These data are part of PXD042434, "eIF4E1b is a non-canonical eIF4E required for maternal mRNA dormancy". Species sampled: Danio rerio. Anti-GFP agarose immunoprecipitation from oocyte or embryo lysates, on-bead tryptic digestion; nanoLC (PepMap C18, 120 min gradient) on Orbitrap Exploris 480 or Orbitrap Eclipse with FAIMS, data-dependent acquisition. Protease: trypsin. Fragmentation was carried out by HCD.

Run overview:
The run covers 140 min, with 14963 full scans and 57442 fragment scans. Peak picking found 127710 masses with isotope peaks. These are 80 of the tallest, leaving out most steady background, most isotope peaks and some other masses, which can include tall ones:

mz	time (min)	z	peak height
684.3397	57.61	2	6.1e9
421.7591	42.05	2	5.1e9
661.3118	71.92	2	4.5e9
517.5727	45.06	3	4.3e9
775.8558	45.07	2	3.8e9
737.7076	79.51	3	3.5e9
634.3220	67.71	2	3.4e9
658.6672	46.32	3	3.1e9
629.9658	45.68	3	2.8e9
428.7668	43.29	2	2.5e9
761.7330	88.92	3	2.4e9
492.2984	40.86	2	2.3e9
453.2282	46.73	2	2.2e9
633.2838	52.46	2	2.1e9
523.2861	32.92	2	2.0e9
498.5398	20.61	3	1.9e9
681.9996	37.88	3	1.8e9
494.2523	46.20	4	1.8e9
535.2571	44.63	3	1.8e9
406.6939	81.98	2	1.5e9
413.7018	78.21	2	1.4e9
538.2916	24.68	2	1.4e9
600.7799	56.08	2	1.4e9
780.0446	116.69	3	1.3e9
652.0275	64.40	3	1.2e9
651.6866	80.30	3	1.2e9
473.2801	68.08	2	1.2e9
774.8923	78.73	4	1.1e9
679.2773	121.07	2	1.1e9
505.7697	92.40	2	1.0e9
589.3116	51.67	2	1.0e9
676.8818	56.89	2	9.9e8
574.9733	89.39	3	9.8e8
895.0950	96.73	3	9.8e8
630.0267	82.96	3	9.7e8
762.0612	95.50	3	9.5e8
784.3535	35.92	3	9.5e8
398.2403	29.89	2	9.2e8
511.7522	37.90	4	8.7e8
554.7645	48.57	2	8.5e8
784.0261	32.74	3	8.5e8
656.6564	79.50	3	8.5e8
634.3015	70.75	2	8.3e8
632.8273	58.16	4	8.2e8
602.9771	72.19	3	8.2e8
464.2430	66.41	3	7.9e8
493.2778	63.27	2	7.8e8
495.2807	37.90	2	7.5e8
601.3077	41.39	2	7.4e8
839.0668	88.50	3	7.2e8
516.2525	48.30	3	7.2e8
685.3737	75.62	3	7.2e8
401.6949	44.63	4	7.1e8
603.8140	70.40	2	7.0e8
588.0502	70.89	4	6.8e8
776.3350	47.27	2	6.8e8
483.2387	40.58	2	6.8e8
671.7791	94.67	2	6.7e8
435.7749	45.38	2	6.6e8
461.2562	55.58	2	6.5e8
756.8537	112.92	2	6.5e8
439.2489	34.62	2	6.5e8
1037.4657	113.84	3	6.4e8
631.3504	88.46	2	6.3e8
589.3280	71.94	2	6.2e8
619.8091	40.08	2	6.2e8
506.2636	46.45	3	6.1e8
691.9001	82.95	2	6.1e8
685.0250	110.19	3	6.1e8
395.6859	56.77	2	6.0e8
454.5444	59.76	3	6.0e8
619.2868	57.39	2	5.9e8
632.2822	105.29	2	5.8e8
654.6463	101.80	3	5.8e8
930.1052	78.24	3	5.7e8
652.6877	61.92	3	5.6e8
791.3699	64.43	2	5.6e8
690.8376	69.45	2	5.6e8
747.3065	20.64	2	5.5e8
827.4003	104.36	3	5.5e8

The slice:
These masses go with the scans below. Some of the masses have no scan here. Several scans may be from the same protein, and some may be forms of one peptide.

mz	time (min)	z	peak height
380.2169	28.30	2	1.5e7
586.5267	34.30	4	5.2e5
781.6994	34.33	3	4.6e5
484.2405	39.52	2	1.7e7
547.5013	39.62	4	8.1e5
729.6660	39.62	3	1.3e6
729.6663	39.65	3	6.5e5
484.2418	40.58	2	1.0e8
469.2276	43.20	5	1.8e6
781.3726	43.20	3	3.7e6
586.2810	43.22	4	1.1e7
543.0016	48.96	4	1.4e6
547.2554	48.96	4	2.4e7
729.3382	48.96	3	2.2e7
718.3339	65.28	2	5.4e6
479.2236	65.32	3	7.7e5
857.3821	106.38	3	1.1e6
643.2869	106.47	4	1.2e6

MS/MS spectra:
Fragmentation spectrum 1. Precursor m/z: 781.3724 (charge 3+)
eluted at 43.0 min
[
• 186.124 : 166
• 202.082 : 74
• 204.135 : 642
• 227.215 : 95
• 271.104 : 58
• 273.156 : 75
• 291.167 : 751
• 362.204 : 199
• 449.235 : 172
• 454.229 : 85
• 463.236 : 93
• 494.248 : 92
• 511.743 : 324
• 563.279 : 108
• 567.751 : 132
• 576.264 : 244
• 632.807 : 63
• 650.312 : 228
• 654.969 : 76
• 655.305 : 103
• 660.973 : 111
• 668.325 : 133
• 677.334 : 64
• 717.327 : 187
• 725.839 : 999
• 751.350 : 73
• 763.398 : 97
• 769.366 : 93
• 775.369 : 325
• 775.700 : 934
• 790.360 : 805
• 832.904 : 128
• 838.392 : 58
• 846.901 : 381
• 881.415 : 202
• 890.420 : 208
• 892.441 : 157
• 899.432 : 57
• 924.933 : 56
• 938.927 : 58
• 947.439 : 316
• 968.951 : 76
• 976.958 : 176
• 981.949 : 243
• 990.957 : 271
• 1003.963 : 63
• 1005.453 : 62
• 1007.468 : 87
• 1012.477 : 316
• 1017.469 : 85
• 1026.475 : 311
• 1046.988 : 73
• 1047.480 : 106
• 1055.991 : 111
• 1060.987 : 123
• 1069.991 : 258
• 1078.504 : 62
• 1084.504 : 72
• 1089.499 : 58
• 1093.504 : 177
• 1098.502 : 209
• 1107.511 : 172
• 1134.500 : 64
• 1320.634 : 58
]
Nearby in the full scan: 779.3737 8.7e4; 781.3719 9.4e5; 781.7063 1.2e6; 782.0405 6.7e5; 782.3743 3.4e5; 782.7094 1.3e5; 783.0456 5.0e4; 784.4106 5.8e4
Possible sequences:
* RHAEQERDELADEISNSASGK (very strong)
Source protein: Myosin-10 isoform X1 (myh10, A0A8M3BA62)
Fragment ions:
186.124,y2-H2O
202.082,internal SN
204.135,y2
273.156,y3-H2O
291.167,y3
362.204,y4
449.235,y5
454.229,b7++
494.248,b4
511.743,b8++
563.279,y6
567.751,b9-NH3++
576.264,b9++
632.807,b10++
650.312,y7
668.325,b11++
717.327,b12-NH3++
725.839,b12++
751.350,b6
763.398,y8
775.369,parent-H2O+++
775.700,parent-NH3+++
790.360,b13++
838.392,b14-NH3++
846.901,b14++
881.415,b15-H2O++
890.420,b15++
892.441,y9
924.933,y17++
938.927,b16-NH3++
947.439,b16++
981.949,b17-H2O++
990.957,b17++
1005.453,b8-NH3
1007.468,y10
1017.469,b18-H2O++
1026.475,b18++
1060.987,b19-H2O++
1069.991,b19++
1078.504,y11
1084.504,y20-H2O++
1089.499,b20-H2O++
1093.504,y20++
1098.502,b20++
1134.500,b9-NH3
1320.634,y13

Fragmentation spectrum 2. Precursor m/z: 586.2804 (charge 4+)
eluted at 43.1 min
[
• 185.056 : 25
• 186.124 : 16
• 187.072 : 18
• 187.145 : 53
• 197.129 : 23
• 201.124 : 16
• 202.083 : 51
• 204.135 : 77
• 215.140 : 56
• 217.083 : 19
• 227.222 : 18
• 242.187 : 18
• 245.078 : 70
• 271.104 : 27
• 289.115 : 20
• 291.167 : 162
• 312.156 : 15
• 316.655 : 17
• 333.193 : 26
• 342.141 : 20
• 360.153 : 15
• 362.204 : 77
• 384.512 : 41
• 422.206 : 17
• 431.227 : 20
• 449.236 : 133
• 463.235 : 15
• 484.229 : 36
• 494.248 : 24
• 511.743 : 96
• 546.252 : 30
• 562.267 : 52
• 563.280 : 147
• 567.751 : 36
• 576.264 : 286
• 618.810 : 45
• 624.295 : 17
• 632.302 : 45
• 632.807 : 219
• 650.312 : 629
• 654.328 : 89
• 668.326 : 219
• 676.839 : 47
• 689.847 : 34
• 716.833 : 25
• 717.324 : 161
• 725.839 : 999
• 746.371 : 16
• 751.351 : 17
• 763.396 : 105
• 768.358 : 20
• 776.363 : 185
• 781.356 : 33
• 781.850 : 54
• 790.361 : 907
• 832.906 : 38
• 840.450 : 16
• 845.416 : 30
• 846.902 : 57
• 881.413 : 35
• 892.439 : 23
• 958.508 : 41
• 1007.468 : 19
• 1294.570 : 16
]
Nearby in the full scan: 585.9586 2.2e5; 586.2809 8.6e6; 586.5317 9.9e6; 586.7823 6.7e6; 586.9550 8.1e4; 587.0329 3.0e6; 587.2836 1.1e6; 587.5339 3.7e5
Same neutral mass as scan 1, in a different charge state and at about the same time. Recurring here: that scan's y3, y4, y5, y6, y7, y8, y9 and y10.
Possible sequences:
* RHAEQERDELADEISNSASGK (very strong)
Source protein: Myosin-10 isoform X1 (myh10, A0A8M3BA62)
Fragment ions:
186.124,y2-H2O
187.072,internal AD
201.124,internal IS
202.083,internal SN
204.135,y2
217.083,internal DE-CO
245.078,internal DE
271.104,internal SNS-H2O
289.115,internal SNS
291.167,y3
316.655,y7-H2O++
360.153,internal SNSA
362.204,y4
384.512,b9+++
422.206,b10+++
431.227,y5-H2O
449.236,y5
484.229,b12+++
494.248,b4
511.743,b8++
546.252,y6-NH3
563.280,y6
567.751,b9-NH3++
576.264,b9++
624.295,b10-NH3++
632.302,y7-H2O
632.807,b10++
650.312,y7
668.326,b11++
716.833,b12-H2O++
717.324,b12-NH3++
725.839,b12++
746.371,y8-NH3
751.351,b6
763.396,y8
781.356,b13-H2O++
781.850,b13-NH3++
790.361,b13++
846.902,b14++
881.413,b15-H2O++
892.439,y9
1007.468,y10

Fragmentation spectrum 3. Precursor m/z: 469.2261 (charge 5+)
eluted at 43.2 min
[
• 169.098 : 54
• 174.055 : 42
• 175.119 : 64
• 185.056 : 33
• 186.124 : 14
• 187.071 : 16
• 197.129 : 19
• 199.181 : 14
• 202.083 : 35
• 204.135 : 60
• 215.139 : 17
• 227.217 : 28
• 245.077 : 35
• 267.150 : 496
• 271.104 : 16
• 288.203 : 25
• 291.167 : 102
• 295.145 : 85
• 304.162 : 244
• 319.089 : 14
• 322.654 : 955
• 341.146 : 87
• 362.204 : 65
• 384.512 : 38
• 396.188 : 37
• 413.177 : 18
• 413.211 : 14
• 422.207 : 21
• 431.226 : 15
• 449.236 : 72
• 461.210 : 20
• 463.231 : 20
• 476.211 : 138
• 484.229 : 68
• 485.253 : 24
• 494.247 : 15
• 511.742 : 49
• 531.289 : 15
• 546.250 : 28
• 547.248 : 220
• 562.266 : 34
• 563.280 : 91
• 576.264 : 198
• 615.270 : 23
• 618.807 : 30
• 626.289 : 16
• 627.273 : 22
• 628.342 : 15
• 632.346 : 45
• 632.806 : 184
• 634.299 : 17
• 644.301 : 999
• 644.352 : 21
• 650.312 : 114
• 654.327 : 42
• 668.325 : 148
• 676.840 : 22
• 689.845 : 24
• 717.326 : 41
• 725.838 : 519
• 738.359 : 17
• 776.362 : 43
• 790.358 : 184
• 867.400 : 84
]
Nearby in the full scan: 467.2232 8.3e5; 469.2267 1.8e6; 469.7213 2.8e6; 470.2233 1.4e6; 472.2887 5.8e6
The same neutral mass as scan 1, in a different charge state and at about the same time. Shared peaks include scan 1's b12++, b13++, y2, y3, y4, y5, y6 and y7.
Possible sequences:
* RHAEQERDELADEISNSASGK (very strong)
Source protein: Myosin-10 isoform X1 (myh10, A0A8M3BA62)
Fragment ions:
186.124,y2-H2O
204.135,y2
291.167,y3
362.204,y4
384.512,b9+++
422.207,b10+++
431.226,y5-H2O
449.236,y5
484.229,b12+++
494.247,b4
511.742,b8++
546.250,y6-NH3
563.280,y6
576.264,b9++
632.806,b10++
650.312,y7
668.325,b11++
717.326,b12-NH3++
725.838,b12++
790.358,b13++

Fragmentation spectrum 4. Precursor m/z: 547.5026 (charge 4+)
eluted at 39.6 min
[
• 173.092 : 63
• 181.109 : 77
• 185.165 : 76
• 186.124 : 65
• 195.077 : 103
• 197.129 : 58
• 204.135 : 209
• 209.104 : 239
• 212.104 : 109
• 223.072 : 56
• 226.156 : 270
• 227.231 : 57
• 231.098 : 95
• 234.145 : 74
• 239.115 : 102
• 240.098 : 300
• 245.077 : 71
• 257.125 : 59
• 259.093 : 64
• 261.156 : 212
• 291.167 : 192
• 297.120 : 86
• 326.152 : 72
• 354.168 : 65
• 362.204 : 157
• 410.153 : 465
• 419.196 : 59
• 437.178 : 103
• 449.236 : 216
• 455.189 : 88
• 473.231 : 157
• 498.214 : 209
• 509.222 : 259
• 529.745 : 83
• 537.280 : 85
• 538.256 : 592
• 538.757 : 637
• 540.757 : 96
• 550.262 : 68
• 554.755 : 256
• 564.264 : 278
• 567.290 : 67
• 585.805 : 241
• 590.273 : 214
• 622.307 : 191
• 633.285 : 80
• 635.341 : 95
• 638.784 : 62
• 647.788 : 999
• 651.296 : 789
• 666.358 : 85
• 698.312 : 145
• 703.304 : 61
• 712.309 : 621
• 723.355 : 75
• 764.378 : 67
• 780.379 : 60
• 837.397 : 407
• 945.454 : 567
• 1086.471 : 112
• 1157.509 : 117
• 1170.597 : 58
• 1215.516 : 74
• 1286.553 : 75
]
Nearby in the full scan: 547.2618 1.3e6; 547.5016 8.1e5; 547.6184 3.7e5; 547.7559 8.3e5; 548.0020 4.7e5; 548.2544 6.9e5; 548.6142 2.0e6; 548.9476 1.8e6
Against scan 2, the neutral mass is about 155.11 Da lighter. The peaks in common include that scan's y2, y3, y4 and y5.
Possible sequences:
* HAEQERDELADEISN(deam)SASGK (very strong)
Source protein: Myosin-10 isoform X1 (myh10, A0A8M3BA62)
Fragment ions:
173.092,y4-NH3++
181.109,a2
186.124,y2-H2O
204.135,y2
209.104,b2
245.077,internal DE
291.167,y3
326.152,y7++
362.204,y4
449.236,y5
498.214,b8++
554.755,b9++
564.264,y6
590.273,b10++
633.285,y7-H2O
638.784,b11-H2O++
647.788,b11++
651.296,y7
703.304,b12-H2O++
712.309,b12++
764.378,y8

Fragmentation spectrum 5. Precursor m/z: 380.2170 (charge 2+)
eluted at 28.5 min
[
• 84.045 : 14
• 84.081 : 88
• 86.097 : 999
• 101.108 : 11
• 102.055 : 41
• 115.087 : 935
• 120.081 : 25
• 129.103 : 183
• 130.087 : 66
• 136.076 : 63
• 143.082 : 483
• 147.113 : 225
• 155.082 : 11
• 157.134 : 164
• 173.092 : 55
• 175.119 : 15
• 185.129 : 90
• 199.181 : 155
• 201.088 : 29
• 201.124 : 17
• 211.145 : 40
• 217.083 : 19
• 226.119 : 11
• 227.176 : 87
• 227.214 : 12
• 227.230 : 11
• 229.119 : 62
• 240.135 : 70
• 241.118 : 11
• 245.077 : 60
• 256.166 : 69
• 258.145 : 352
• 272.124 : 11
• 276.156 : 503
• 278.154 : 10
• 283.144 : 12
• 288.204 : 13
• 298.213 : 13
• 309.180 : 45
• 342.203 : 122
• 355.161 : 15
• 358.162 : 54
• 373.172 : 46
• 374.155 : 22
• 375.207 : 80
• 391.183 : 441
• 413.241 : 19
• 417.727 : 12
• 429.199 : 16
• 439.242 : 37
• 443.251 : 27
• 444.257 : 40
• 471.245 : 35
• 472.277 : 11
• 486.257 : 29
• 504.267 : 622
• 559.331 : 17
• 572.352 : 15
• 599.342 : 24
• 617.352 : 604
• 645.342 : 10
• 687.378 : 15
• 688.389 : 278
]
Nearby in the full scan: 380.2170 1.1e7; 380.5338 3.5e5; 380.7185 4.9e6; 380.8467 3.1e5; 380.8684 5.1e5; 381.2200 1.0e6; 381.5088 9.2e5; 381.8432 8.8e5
Possible sequences:
* AALLDEK (strong)
* AAIIDEK (very weak)
These differ only by I and L, which have the same mass.
Source protein: Myosin-10 isoform X1 (myh10, A0A8M3BA62)
Fragment ions under the best match:
84.045,E-H2O immonium
84.081,K-NH3 immonium
86.097,L/I immonium
101.108,K immonium
102.055,E immonium
115.087,a2
129.103,y1-H2O
130.087,y1-NH3
143.082,b2
147.113,y1
157.134,internal AL-CO
185.129,internal AL
199.181,internal LL-CO
201.124,internal LD-CO
217.083,internal DE-CO
227.176,internal LL
229.119,internal LD
245.077,internal DE
256.166,b3
258.145,y2-H2O
276.156,y2
298.213,internal ALL
309.180,y5++
342.203,internal LLD
358.162,internal LDE
373.172,y3-H2O
374.155,y3-NH3
391.183,y3
413.241,internal ALLD
471.245,internal LLDE
486.257,y4-H2O
504.267,y4
599.342,y5-H2O
617.352,y5
688.389,y6

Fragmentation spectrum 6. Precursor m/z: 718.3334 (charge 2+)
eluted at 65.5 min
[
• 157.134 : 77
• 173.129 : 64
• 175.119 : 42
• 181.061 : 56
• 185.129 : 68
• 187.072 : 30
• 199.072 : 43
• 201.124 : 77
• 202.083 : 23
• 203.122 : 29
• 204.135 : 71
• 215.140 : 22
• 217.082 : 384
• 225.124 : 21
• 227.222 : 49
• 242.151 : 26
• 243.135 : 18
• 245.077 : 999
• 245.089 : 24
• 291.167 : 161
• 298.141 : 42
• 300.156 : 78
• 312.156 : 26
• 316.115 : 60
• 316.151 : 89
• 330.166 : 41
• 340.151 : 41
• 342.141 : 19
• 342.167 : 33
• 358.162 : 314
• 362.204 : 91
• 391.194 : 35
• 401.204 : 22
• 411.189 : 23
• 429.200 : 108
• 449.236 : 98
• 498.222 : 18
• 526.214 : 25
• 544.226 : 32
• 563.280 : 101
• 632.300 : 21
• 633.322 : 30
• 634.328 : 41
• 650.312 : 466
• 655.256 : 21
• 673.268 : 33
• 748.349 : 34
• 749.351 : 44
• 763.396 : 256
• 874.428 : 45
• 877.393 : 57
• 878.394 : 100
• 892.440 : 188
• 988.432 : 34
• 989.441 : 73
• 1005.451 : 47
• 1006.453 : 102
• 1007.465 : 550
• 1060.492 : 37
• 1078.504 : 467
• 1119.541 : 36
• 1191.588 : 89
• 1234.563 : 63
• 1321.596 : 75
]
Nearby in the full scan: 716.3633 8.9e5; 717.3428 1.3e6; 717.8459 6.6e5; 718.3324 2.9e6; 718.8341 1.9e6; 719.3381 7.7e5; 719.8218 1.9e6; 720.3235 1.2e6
Compared with scan 2, this peptide measures about 906.44 Da lighter. Recurring here: that scan's y3, y4, y5, y6, y7, y8, y9 and y10.
Possible sequences:
* DELADEISNSASGK (very strong)
Source protein: Myosin-10 isoform X1 (myh10, A0A8M3BA62)
Fragment ions:
157.134,internal LA-CO
173.129,internal IS-CO
185.129,internal LA
187.072,internal AD
201.124,internal IS
202.083,internal SN
204.135,y2
215.140,internal EL-CO
217.082,a2
225.124,internal EL-H2O
243.135,internal EL
245.077,b2
291.167,y3
300.156,internal LAD
316.115,internal ADE
330.166,a3
340.151,b3-H2O
358.162,b3
362.204,y4
401.204,a4
411.189,b4-H2O
429.200,b4
449.236,y5
526.214,b5-H2O
544.226,b5
563.280,y6
632.300,y7-H2O
650.312,y7
655.256,b6-H2O
673.268,b6
763.396,y8
874.428,y9-H2O
892.440,y9
1007.465,y10
1060.492,y11-H2O
1078.504,y11
1191.588,y12

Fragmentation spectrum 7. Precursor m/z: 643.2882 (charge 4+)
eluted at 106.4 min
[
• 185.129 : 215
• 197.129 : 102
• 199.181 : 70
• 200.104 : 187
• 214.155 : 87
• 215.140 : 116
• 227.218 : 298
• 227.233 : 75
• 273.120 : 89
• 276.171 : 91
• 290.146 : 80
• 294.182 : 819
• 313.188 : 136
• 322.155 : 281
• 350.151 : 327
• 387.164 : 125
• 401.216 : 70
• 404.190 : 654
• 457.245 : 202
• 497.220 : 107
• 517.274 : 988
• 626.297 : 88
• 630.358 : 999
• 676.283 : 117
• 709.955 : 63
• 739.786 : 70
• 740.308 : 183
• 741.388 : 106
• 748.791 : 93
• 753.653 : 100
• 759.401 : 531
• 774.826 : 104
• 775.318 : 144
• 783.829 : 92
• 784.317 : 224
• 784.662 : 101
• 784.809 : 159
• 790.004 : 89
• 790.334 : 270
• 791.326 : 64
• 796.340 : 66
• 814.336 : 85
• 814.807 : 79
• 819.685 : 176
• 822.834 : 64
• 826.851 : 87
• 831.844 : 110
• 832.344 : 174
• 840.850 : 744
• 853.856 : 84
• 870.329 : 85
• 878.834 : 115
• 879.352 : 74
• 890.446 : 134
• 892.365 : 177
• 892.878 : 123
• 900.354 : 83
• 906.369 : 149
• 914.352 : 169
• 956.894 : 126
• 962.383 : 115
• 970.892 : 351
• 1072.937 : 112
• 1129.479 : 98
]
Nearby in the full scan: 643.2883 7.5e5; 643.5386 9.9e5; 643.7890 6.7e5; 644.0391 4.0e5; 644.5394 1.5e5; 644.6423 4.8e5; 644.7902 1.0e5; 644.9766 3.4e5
Possible sequences:
* IAQLEEELEEEQSNMELLNDR with a calcium ion in place of two protons (+37.947 Da) (unlocalised) (strong)
Source protein: Myosin-10 isoform X1 (myh10, A0A8M3BA62)
Fragment ions:
185.129,b2
273.120,y2-NH3
290.146,y2
313.188,b3
387.164,y3-NH3
404.190,y3
517.274,y4
630.358,y5
741.388,y6-H2O
759.401,y6
822.834,y13++
890.446,y7
1072.937,y17++
1129.479,y18++

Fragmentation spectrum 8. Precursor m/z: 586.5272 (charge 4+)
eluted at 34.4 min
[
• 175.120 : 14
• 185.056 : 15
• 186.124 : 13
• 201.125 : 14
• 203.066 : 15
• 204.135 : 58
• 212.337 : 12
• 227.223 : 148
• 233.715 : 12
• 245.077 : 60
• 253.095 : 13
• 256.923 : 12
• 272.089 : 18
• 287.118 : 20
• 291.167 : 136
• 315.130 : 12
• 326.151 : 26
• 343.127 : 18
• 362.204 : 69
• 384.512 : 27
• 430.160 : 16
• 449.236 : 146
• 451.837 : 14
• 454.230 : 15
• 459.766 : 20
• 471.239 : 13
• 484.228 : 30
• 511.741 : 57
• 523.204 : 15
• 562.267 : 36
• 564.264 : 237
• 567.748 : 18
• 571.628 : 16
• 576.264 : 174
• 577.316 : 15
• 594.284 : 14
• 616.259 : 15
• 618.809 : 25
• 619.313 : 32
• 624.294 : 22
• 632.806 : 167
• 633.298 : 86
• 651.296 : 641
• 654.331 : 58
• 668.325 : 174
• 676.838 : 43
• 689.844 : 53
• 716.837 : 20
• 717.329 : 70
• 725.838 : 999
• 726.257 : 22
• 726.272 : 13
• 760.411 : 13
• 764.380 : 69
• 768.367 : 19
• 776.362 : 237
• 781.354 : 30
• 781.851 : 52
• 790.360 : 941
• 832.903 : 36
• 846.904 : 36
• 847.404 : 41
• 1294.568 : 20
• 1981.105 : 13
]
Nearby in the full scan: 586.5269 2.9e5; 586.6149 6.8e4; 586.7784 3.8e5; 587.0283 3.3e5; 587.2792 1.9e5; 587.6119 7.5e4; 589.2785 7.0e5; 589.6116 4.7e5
Compared with scan 1, the neutral mass is about 0.98 Da heavier. Shared peaks include scan 1's b11++, b12++, b13++, b14++, y2, y3, y4 and y5. Moved by the same mass: scan 1's y6 to 564.264, y7 to 651.296, y8 to 764.380.
Possible sequences:
* RHAEQERDELADEISN(deam)SASGK (very strong)
Source protein: Myosin-10 isoform X1 (myh10, A0A8M3BA62)
Fragment ions:
185.056,internal SN(deam)-H2O
186.124,y2-H2O
201.125,internal IS
203.066,internal SN(deam)
204.135,y2
245.077,internal DE
291.167,y3
326.151,y7++
362.204,y4
384.512,b9+++
449.236,y5
454.230,b7++
484.228,b12+++
511.741,b8++
564.264,y6
567.748,b9-NH3++
576.264,b9++
624.294,b10-NH3++
632.806,b10++
651.296,y7
668.325,b11++
716.837,b12-H2O++
717.329,b12-NH3++
725.838,b12++
764.380,y8
781.354,b13-H2O++
781.851,b13-NH3++
790.360,b13++
846.904,b14++
847.404,b14++ iso1

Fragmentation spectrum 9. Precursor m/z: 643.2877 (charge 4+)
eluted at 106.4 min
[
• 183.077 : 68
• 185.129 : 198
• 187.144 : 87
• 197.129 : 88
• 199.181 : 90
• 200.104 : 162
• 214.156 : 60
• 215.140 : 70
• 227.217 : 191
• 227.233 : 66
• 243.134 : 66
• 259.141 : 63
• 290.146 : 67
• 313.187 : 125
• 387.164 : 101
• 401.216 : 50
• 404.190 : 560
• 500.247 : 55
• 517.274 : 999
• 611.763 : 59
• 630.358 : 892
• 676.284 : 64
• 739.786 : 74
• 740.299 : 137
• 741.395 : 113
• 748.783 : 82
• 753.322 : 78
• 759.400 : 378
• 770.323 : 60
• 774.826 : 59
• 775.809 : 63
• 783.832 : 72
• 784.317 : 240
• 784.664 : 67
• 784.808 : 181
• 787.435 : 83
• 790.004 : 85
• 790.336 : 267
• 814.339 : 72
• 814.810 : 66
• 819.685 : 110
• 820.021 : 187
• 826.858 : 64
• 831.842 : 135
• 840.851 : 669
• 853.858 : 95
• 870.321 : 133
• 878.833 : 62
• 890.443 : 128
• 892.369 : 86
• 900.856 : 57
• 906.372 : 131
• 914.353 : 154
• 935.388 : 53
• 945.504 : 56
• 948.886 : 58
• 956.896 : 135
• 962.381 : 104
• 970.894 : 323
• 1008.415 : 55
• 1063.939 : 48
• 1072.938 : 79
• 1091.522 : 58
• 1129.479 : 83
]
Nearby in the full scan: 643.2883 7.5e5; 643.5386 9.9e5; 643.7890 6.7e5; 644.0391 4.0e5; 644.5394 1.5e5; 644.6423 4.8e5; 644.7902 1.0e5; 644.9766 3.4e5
Same precursor as scan 7 and at about the same time. A modification may sit on another residue here, which would move the fragments between the two sites. Recurring here: scan 7's y2, y3, y4, y5, y6, y7, y17++ and y18++.
Possible sequences:
* IAQLEEELEEEQSNMELLNDR with a calcium ion in place of two protons (+37.947 Da) (unlocalised) (strong)
Source protein: Myosin-10 isoform X1 (myh10, A0A8M3BA62)
Fragment ions:
185.129,b2
200.104,internal AQ
215.140,internal LE-CO
243.134,internal LE
259.141,y4++
290.146,y2
313.187,b3
387.164,y3-NH3
404.190,y3
500.247,y4-NH3
517.274,y4
630.358,y5
741.395,y6-H2O
759.400,y6
890.443,y7
935.388,y15-NH3++
1008.415,y16++
1063.939,y17-H2O++
1072.938,y17++
1091.522,y9
1129.479,y18++

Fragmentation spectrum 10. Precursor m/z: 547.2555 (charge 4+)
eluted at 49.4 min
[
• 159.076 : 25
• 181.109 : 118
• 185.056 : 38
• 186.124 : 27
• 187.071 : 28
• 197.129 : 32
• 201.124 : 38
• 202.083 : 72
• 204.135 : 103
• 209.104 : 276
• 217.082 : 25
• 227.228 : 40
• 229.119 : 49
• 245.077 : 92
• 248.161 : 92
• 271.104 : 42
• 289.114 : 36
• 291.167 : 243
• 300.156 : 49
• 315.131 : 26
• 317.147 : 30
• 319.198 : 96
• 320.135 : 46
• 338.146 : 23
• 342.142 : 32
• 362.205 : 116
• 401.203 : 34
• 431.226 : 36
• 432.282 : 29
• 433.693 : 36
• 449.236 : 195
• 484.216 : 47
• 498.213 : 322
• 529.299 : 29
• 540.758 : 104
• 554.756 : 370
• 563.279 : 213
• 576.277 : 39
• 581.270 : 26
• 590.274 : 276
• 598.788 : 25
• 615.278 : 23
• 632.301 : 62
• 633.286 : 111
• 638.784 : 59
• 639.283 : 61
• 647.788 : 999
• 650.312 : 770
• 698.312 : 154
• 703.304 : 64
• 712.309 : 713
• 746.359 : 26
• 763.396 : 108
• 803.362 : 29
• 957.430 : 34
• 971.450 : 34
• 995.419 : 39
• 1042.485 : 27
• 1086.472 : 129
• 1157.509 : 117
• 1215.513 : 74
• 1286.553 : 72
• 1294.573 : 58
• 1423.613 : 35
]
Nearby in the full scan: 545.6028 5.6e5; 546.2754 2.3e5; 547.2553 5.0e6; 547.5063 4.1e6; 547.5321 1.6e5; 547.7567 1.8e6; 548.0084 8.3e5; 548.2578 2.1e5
Against scan 4, the neutral mass is about 0.99 Da lighter. Recurring here: that scan's b9++, b10++, b11++, b12++, y2, y3, y4 and y5. Moved by the same mass: that scan's y6 to 563.279, y7 to 650.312, y8 to 763.396.
Possible sequences:
* HAEQERDELADEISNSASGK (very strong)
Source protein: Myosin-10 isoform X1 (myh10, A0A8M3BA62)
Fragment ions:
159.076,internal SA
181.109,a2
186.124,y2-H2O
187.071,internal AD
201.124,internal IS
202.083,internal SN
204.135,y2
209.104,b2
217.082,internal DE-CO
245.077,internal DE
271.104,internal SNS-H2O
289.114,internal SNS
291.167,y3
300.156,internal LAD
317.147,y7-NH3++
320.135,b3-H2O
338.146,b3
362.205,y4
431.226,y5-H2O
433.693,b7++
449.236,y5
498.213,b8++
554.756,b9++
563.279,y6
581.270,b10-H2O++
590.274,b10++
632.301,y7-H2O
633.286,y7-NH3
638.784,b11-H2O++
639.283,b11-H2O++ iso1
647.788,b11++
650.312,y7
703.304,b12-H2O++
712.309,b12++
763.396,y8
803.362,b14-H2O++
995.419,b8
1294.573,b11
1423.613,b12

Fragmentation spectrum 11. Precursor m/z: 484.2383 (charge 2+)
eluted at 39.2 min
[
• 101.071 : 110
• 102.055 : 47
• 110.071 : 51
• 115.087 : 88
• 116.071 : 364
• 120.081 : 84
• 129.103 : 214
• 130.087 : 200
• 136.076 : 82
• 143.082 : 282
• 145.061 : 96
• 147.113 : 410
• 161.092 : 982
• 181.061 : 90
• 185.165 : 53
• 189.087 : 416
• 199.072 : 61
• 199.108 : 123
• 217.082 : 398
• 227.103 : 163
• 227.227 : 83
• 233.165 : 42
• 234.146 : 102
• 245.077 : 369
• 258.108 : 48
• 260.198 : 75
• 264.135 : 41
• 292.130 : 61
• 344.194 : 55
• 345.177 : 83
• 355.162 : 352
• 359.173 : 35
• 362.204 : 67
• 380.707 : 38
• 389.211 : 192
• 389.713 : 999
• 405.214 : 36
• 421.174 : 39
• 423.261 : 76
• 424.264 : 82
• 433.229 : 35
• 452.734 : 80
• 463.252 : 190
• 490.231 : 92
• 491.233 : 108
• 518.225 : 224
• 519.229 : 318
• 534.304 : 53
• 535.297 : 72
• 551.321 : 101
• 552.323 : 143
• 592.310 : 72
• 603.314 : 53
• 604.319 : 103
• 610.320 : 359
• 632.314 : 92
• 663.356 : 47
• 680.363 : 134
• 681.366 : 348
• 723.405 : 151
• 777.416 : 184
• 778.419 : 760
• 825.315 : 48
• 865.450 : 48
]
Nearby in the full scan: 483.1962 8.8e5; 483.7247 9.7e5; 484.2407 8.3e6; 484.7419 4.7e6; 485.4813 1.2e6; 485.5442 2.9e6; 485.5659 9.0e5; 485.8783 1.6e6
Possible sequences:
* DEIFTQSK (strong)
Source protein: Myosin-10 isoform X1 (myh10, A0A8M3BA62)
Fragment ions:
101.071,Q immonium
102.055,E immonium
120.081,F immonium
129.103,y1-H2O
130.087,y1-NH3
147.113,y1
217.082,a2
234.146,y2
245.077,b2
344.194,y3-H2O
345.177,y3-NH3
362.204,y3
463.252,y4
592.310,y5-H2O
610.320,y5
723.405,y6

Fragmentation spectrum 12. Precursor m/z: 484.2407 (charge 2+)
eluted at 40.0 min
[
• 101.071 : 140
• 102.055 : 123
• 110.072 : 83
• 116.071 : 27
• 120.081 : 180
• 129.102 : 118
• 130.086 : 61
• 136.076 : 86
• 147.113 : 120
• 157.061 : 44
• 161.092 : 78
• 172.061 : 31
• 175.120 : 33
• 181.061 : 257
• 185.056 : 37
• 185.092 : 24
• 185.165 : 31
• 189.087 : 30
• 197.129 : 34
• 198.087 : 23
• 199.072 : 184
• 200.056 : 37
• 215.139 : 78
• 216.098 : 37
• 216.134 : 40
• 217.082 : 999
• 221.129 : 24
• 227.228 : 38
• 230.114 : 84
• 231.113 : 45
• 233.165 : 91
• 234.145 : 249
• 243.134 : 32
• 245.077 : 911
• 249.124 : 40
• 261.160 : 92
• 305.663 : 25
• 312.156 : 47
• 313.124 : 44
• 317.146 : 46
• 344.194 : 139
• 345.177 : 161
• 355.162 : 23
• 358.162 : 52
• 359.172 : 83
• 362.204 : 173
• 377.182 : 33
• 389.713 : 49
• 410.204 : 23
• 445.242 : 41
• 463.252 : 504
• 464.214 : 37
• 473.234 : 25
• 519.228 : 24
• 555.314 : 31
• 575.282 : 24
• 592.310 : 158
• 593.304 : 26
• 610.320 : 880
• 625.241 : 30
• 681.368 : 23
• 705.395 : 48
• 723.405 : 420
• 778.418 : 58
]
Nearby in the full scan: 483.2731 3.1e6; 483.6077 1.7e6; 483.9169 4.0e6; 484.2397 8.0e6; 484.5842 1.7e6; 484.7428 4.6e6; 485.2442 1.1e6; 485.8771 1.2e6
Same precursor as scan 11. Shared peaks include scan 11's b2, y1, y2, y3, y4, y5 and y6.
Possible sequences:
* DEIFTQSK (very strong)
Source protein: Myosin-10 isoform X1 (myh10, A0A8M3BA62)
Fragment ions:
101.071,Q immonium
102.055,E immonium
120.081,F immonium
129.102,y1-H2O
130.086,y1-NH3
147.113,y1
198.087,internal QS-H2O
215.139,internal EI-CO
216.098,internal QS
216.134,y2-H2O
217.082,a2
221.129,internal FT-CO
230.114,internal TQ
231.113,internal FT-H2O
233.165,internal IF-CO
234.145,y2
243.134,internal EI
245.077,b2
249.124,internal FT
261.160,internal IF
305.663,y5++
317.146,internal TQS
344.194,y3-H2O
345.177,y3-NH3
358.162,b3
359.172,internal FTQ-H2O
362.204,y3
377.182,internal FTQ
445.242,y4-H2O
463.252,y4
464.214,internal FTQS
592.310,y5-H2O
610.320,y5
705.395,y6-H2O
723.405,y6

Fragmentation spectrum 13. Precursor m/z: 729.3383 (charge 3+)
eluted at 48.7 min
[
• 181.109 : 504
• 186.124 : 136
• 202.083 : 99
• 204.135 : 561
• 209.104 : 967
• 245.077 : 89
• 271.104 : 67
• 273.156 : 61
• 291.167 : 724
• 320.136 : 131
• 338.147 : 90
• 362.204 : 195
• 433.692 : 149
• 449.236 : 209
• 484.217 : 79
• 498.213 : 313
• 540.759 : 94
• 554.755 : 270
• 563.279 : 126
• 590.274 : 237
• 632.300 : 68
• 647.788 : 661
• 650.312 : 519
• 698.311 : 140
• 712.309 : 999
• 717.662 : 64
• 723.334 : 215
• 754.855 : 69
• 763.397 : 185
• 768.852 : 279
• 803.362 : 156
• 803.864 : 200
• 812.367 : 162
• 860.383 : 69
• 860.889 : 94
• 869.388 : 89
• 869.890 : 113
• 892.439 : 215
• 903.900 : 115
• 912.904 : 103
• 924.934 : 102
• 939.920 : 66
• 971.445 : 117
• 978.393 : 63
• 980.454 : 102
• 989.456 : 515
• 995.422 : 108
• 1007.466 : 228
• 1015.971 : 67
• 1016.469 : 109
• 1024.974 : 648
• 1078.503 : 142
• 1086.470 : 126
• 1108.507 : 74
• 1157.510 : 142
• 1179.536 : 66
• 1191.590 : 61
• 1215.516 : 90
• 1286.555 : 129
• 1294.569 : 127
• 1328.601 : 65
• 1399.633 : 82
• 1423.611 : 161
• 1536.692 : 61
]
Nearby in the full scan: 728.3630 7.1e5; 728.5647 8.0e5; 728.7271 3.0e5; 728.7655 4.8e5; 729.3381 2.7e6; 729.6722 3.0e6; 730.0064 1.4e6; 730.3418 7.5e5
The same neutral mass as scan 10, in a different charge state. Recurring here: scan 10's b12++, y2, y3, y4, y5, y6, y7 and y8.
Possible sequences:
* HAEQERDELADEISNSASGK (very strong)
Source protein: Myosin-10 isoform X1 (myh10, A0A8M3BA62)
Fragment ions:
181.109,a2
186.124,y2-H2O
202.083,internal SN
204.135,y2
209.104,b2
245.077,internal DE
273.156,y3-H2O
291.167,y3
320.136,b3-H2O
338.147,b3
362.204,y4
433.692,b7++
449.236,y5
498.213,b8++
554.755,b9++
563.279,y6
590.274,b10++
632.300,y7-H2O
647.788,b11++
650.312,y7
712.309,b12++
723.334,parent-H2O+++
763.397,y8
768.852,b13++
803.362,b14-H2O++
803.864,b14-H2O++ iso1
812.367,b14++
860.383,b15-H2O++
860.889,b15-H2O++ iso1
869.388,b15++
869.890,b15++ iso1
892.439,y9
903.900,b16-H2O++
912.904,b16++
924.934,y17++
978.393,b8-NH3
980.454,y18-H2O++
989.456,y18++
995.422,b8
1007.466,y10
1015.971,y19-H2O++
1016.469,y19-NH3++
1024.974,y19++
1078.503,y11
1108.507,b9
1179.536,b10
1191.590,y12
1294.569,b11
1423.611,b12
1536.692,b13

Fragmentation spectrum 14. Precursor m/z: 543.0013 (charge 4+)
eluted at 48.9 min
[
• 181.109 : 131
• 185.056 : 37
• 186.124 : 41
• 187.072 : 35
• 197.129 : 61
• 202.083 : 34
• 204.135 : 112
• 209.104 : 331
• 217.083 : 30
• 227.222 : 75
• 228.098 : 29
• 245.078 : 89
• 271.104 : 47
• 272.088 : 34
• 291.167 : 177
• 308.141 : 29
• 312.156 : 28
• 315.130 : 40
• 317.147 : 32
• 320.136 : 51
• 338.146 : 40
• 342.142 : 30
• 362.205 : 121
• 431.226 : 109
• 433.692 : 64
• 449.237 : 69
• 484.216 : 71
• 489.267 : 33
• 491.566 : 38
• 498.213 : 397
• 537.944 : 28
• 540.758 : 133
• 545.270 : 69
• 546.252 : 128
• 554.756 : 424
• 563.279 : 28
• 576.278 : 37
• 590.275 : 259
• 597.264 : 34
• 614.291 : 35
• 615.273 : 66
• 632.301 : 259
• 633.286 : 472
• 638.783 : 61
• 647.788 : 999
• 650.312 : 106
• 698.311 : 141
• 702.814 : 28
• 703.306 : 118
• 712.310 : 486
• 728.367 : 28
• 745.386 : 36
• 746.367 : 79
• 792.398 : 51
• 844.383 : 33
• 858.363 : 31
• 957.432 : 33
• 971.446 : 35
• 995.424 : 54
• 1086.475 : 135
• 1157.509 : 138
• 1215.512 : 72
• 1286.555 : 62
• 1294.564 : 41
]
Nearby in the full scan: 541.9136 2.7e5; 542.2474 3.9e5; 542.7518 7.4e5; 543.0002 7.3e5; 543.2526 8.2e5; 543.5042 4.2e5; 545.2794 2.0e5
Possible sequences: no confident match

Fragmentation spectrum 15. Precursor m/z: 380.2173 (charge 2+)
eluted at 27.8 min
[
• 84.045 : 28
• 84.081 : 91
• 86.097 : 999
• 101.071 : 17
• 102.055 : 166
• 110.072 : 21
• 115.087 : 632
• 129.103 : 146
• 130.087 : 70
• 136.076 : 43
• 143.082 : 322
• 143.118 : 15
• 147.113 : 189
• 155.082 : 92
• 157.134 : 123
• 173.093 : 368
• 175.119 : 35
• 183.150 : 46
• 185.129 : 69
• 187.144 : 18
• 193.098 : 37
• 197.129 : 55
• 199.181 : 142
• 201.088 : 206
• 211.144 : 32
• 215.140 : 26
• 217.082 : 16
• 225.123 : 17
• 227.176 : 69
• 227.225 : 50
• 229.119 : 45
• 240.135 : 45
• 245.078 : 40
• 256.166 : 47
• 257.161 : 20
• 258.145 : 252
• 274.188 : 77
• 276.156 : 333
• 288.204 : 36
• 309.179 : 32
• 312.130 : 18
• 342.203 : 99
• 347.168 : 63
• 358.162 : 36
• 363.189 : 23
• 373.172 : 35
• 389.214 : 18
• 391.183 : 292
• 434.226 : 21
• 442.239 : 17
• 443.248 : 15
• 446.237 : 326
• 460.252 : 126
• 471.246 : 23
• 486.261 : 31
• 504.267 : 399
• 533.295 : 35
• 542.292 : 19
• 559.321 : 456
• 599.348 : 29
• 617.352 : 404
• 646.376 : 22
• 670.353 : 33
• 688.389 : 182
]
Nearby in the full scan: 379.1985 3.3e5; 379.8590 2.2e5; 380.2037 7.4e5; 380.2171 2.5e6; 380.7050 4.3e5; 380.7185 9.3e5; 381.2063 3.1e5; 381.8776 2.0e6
Same precursor as scan 5. The peaks in common include that scan's b3, y1, y2, y3, y4, y5, y5++ and y6.
Possible sequences:
* AALLDEK (strong)
* AAIIDEK (very weak)
These differ only by I and L, which have the same mass.
Source protein: Myosin-10 isoform X1 (myh10, A0A8M3BA62)
Fragment ions under the best match:
84.045,E-H2O immonium
84.081,K-NH3 immonium
86.097,L/I immonium
102.055,E immonium
115.087,a2
129.103,y1-H2O
130.087,y1-NH3
143.082,b2
147.113,y1
157.134,internal AL-CO
185.129,internal AL
199.181,internal LL-CO
217.082,internal DE-CO
227.176,internal LL
229.119,internal LD
245.078,internal DE
256.166,b3
258.145,y2-H2O
276.156,y2
309.179,y5++
342.203,internal LLD
358.162,internal LDE
373.172,y3-H2O
391.183,y3
471.246,internal LLDE
486.261,y4-H2O
504.267,y4
617.352,y5
688.389,y6

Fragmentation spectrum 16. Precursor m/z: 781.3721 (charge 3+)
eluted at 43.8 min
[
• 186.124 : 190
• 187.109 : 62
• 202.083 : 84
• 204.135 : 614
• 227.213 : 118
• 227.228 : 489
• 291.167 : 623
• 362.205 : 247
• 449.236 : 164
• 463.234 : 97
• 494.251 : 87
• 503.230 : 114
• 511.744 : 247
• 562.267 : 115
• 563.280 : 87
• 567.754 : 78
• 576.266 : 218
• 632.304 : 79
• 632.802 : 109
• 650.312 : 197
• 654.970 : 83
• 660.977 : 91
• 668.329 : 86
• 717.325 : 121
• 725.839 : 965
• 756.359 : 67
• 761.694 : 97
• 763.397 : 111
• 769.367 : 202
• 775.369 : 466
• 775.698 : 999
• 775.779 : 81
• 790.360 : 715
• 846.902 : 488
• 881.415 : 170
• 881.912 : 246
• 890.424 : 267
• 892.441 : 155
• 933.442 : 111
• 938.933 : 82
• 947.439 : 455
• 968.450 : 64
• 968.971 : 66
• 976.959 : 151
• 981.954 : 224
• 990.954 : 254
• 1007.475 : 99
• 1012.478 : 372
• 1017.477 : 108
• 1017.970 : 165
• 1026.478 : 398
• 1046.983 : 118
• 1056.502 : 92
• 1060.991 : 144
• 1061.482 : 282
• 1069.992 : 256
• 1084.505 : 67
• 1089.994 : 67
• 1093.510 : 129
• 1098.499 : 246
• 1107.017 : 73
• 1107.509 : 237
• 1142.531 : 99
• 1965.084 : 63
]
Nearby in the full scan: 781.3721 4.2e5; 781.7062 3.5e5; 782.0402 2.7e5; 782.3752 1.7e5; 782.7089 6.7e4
Same neutral mass as scan 3, in a different charge state. The peaks in common include that scan's b12++, b13++, y2, y3, y4, y5, y6 and y7.
Possible sequences:
* RHAEQERDELADEISNSASGK (very strong)
Source protein: Myosin-10 isoform X1 (myh10, A0A8M3BA62)
Fragment ions:
186.124,y2-H2O
187.109,y2-NH3
202.083,internal SN
204.135,y2
291.167,y3
362.205,y4
449.236,y5
494.251,b4
503.230,b8-NH3++
511.744,b8++
563.280,y6
567.754,b9-NH3++
576.266,b9++
632.304,y7-H2O
632.802,b10++
650.312,y7
668.329,b11++
717.325,b12-NH3++
725.839,b12++
763.397,y8
775.369,parent-H2O+++
775.698,parent-NH3+++
790.360,b13++
846.902,b14++
881.415,b15-H2O++
881.912,b15-NH3++
890.424,b15++
892.441,y9
938.933,b16-NH3++
947.439,b16++
981.954,b17-H2O++
990.954,b17++
1007.475,y10
1017.477,b18-H2O++
1017.970,b18-NH3++
1026.478,b18++
1060.991,b19-H2O++
1061.482,y11-NH3
1069.992,b19++
1084.505,y20-H2O++
1089.994,b20-NH3++
1093.510,y20++
1098.499,b20++

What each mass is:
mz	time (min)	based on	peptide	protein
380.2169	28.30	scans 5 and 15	AALLDEK	myh10
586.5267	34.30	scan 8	RHAEQERDELADEISN(deam)SASGK	myh10
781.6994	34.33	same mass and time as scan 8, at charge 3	RHAEQERDELADEISN(deam)SASGK	myh10
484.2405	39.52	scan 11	DEIFTQSK	myh10
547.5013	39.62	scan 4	HAEQERDELADEISN(deam)SASGK	myh10
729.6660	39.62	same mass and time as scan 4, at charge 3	HAEQERDELADEISN(deam)SASGK	myh10
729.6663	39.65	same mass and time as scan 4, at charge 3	HAEQERDELADEISN(deam)SASGK	myh10
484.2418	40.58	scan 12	DEIFTQSK	myh10
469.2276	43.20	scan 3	RHAEQERDELADEISNSASGK	myh10
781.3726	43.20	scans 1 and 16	RHAEQERDELADEISNSASGK	myh10
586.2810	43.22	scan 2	RHAEQERDELADEISNSASGK	myh10
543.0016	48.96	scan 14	no label	-
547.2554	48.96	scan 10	HAEQERDELADEISNSASGK	myh10
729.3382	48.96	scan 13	HAEQERDELADEISNSASGK	myh10
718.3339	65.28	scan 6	DELADEISNSASGK	myh10
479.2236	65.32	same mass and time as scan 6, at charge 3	DELADEISNSASGK	myh10
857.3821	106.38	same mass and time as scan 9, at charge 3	IAQLEEELEEEQSNMELLNDR plus a calcium ion in place of two protons (+37.947 Da), site not determined	myh10
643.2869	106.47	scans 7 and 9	IAQLEEELEEEQSNMELLNDR and a calcium ion in place of two protons (+37.947 Da), position not fixed by the fragments	myh10

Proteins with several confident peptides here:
- Scans 1, 2, 3, 4, 5, 6, 7, 8, 9, 10, 11, 12, 13, 15 and 16: 6 peptides of Myosin-10 isoform X1 (myh10, A0A8M3BA62). These scans cover residues 1710-1717, 1745-1772 and 1779-1799 of its 2014 residues.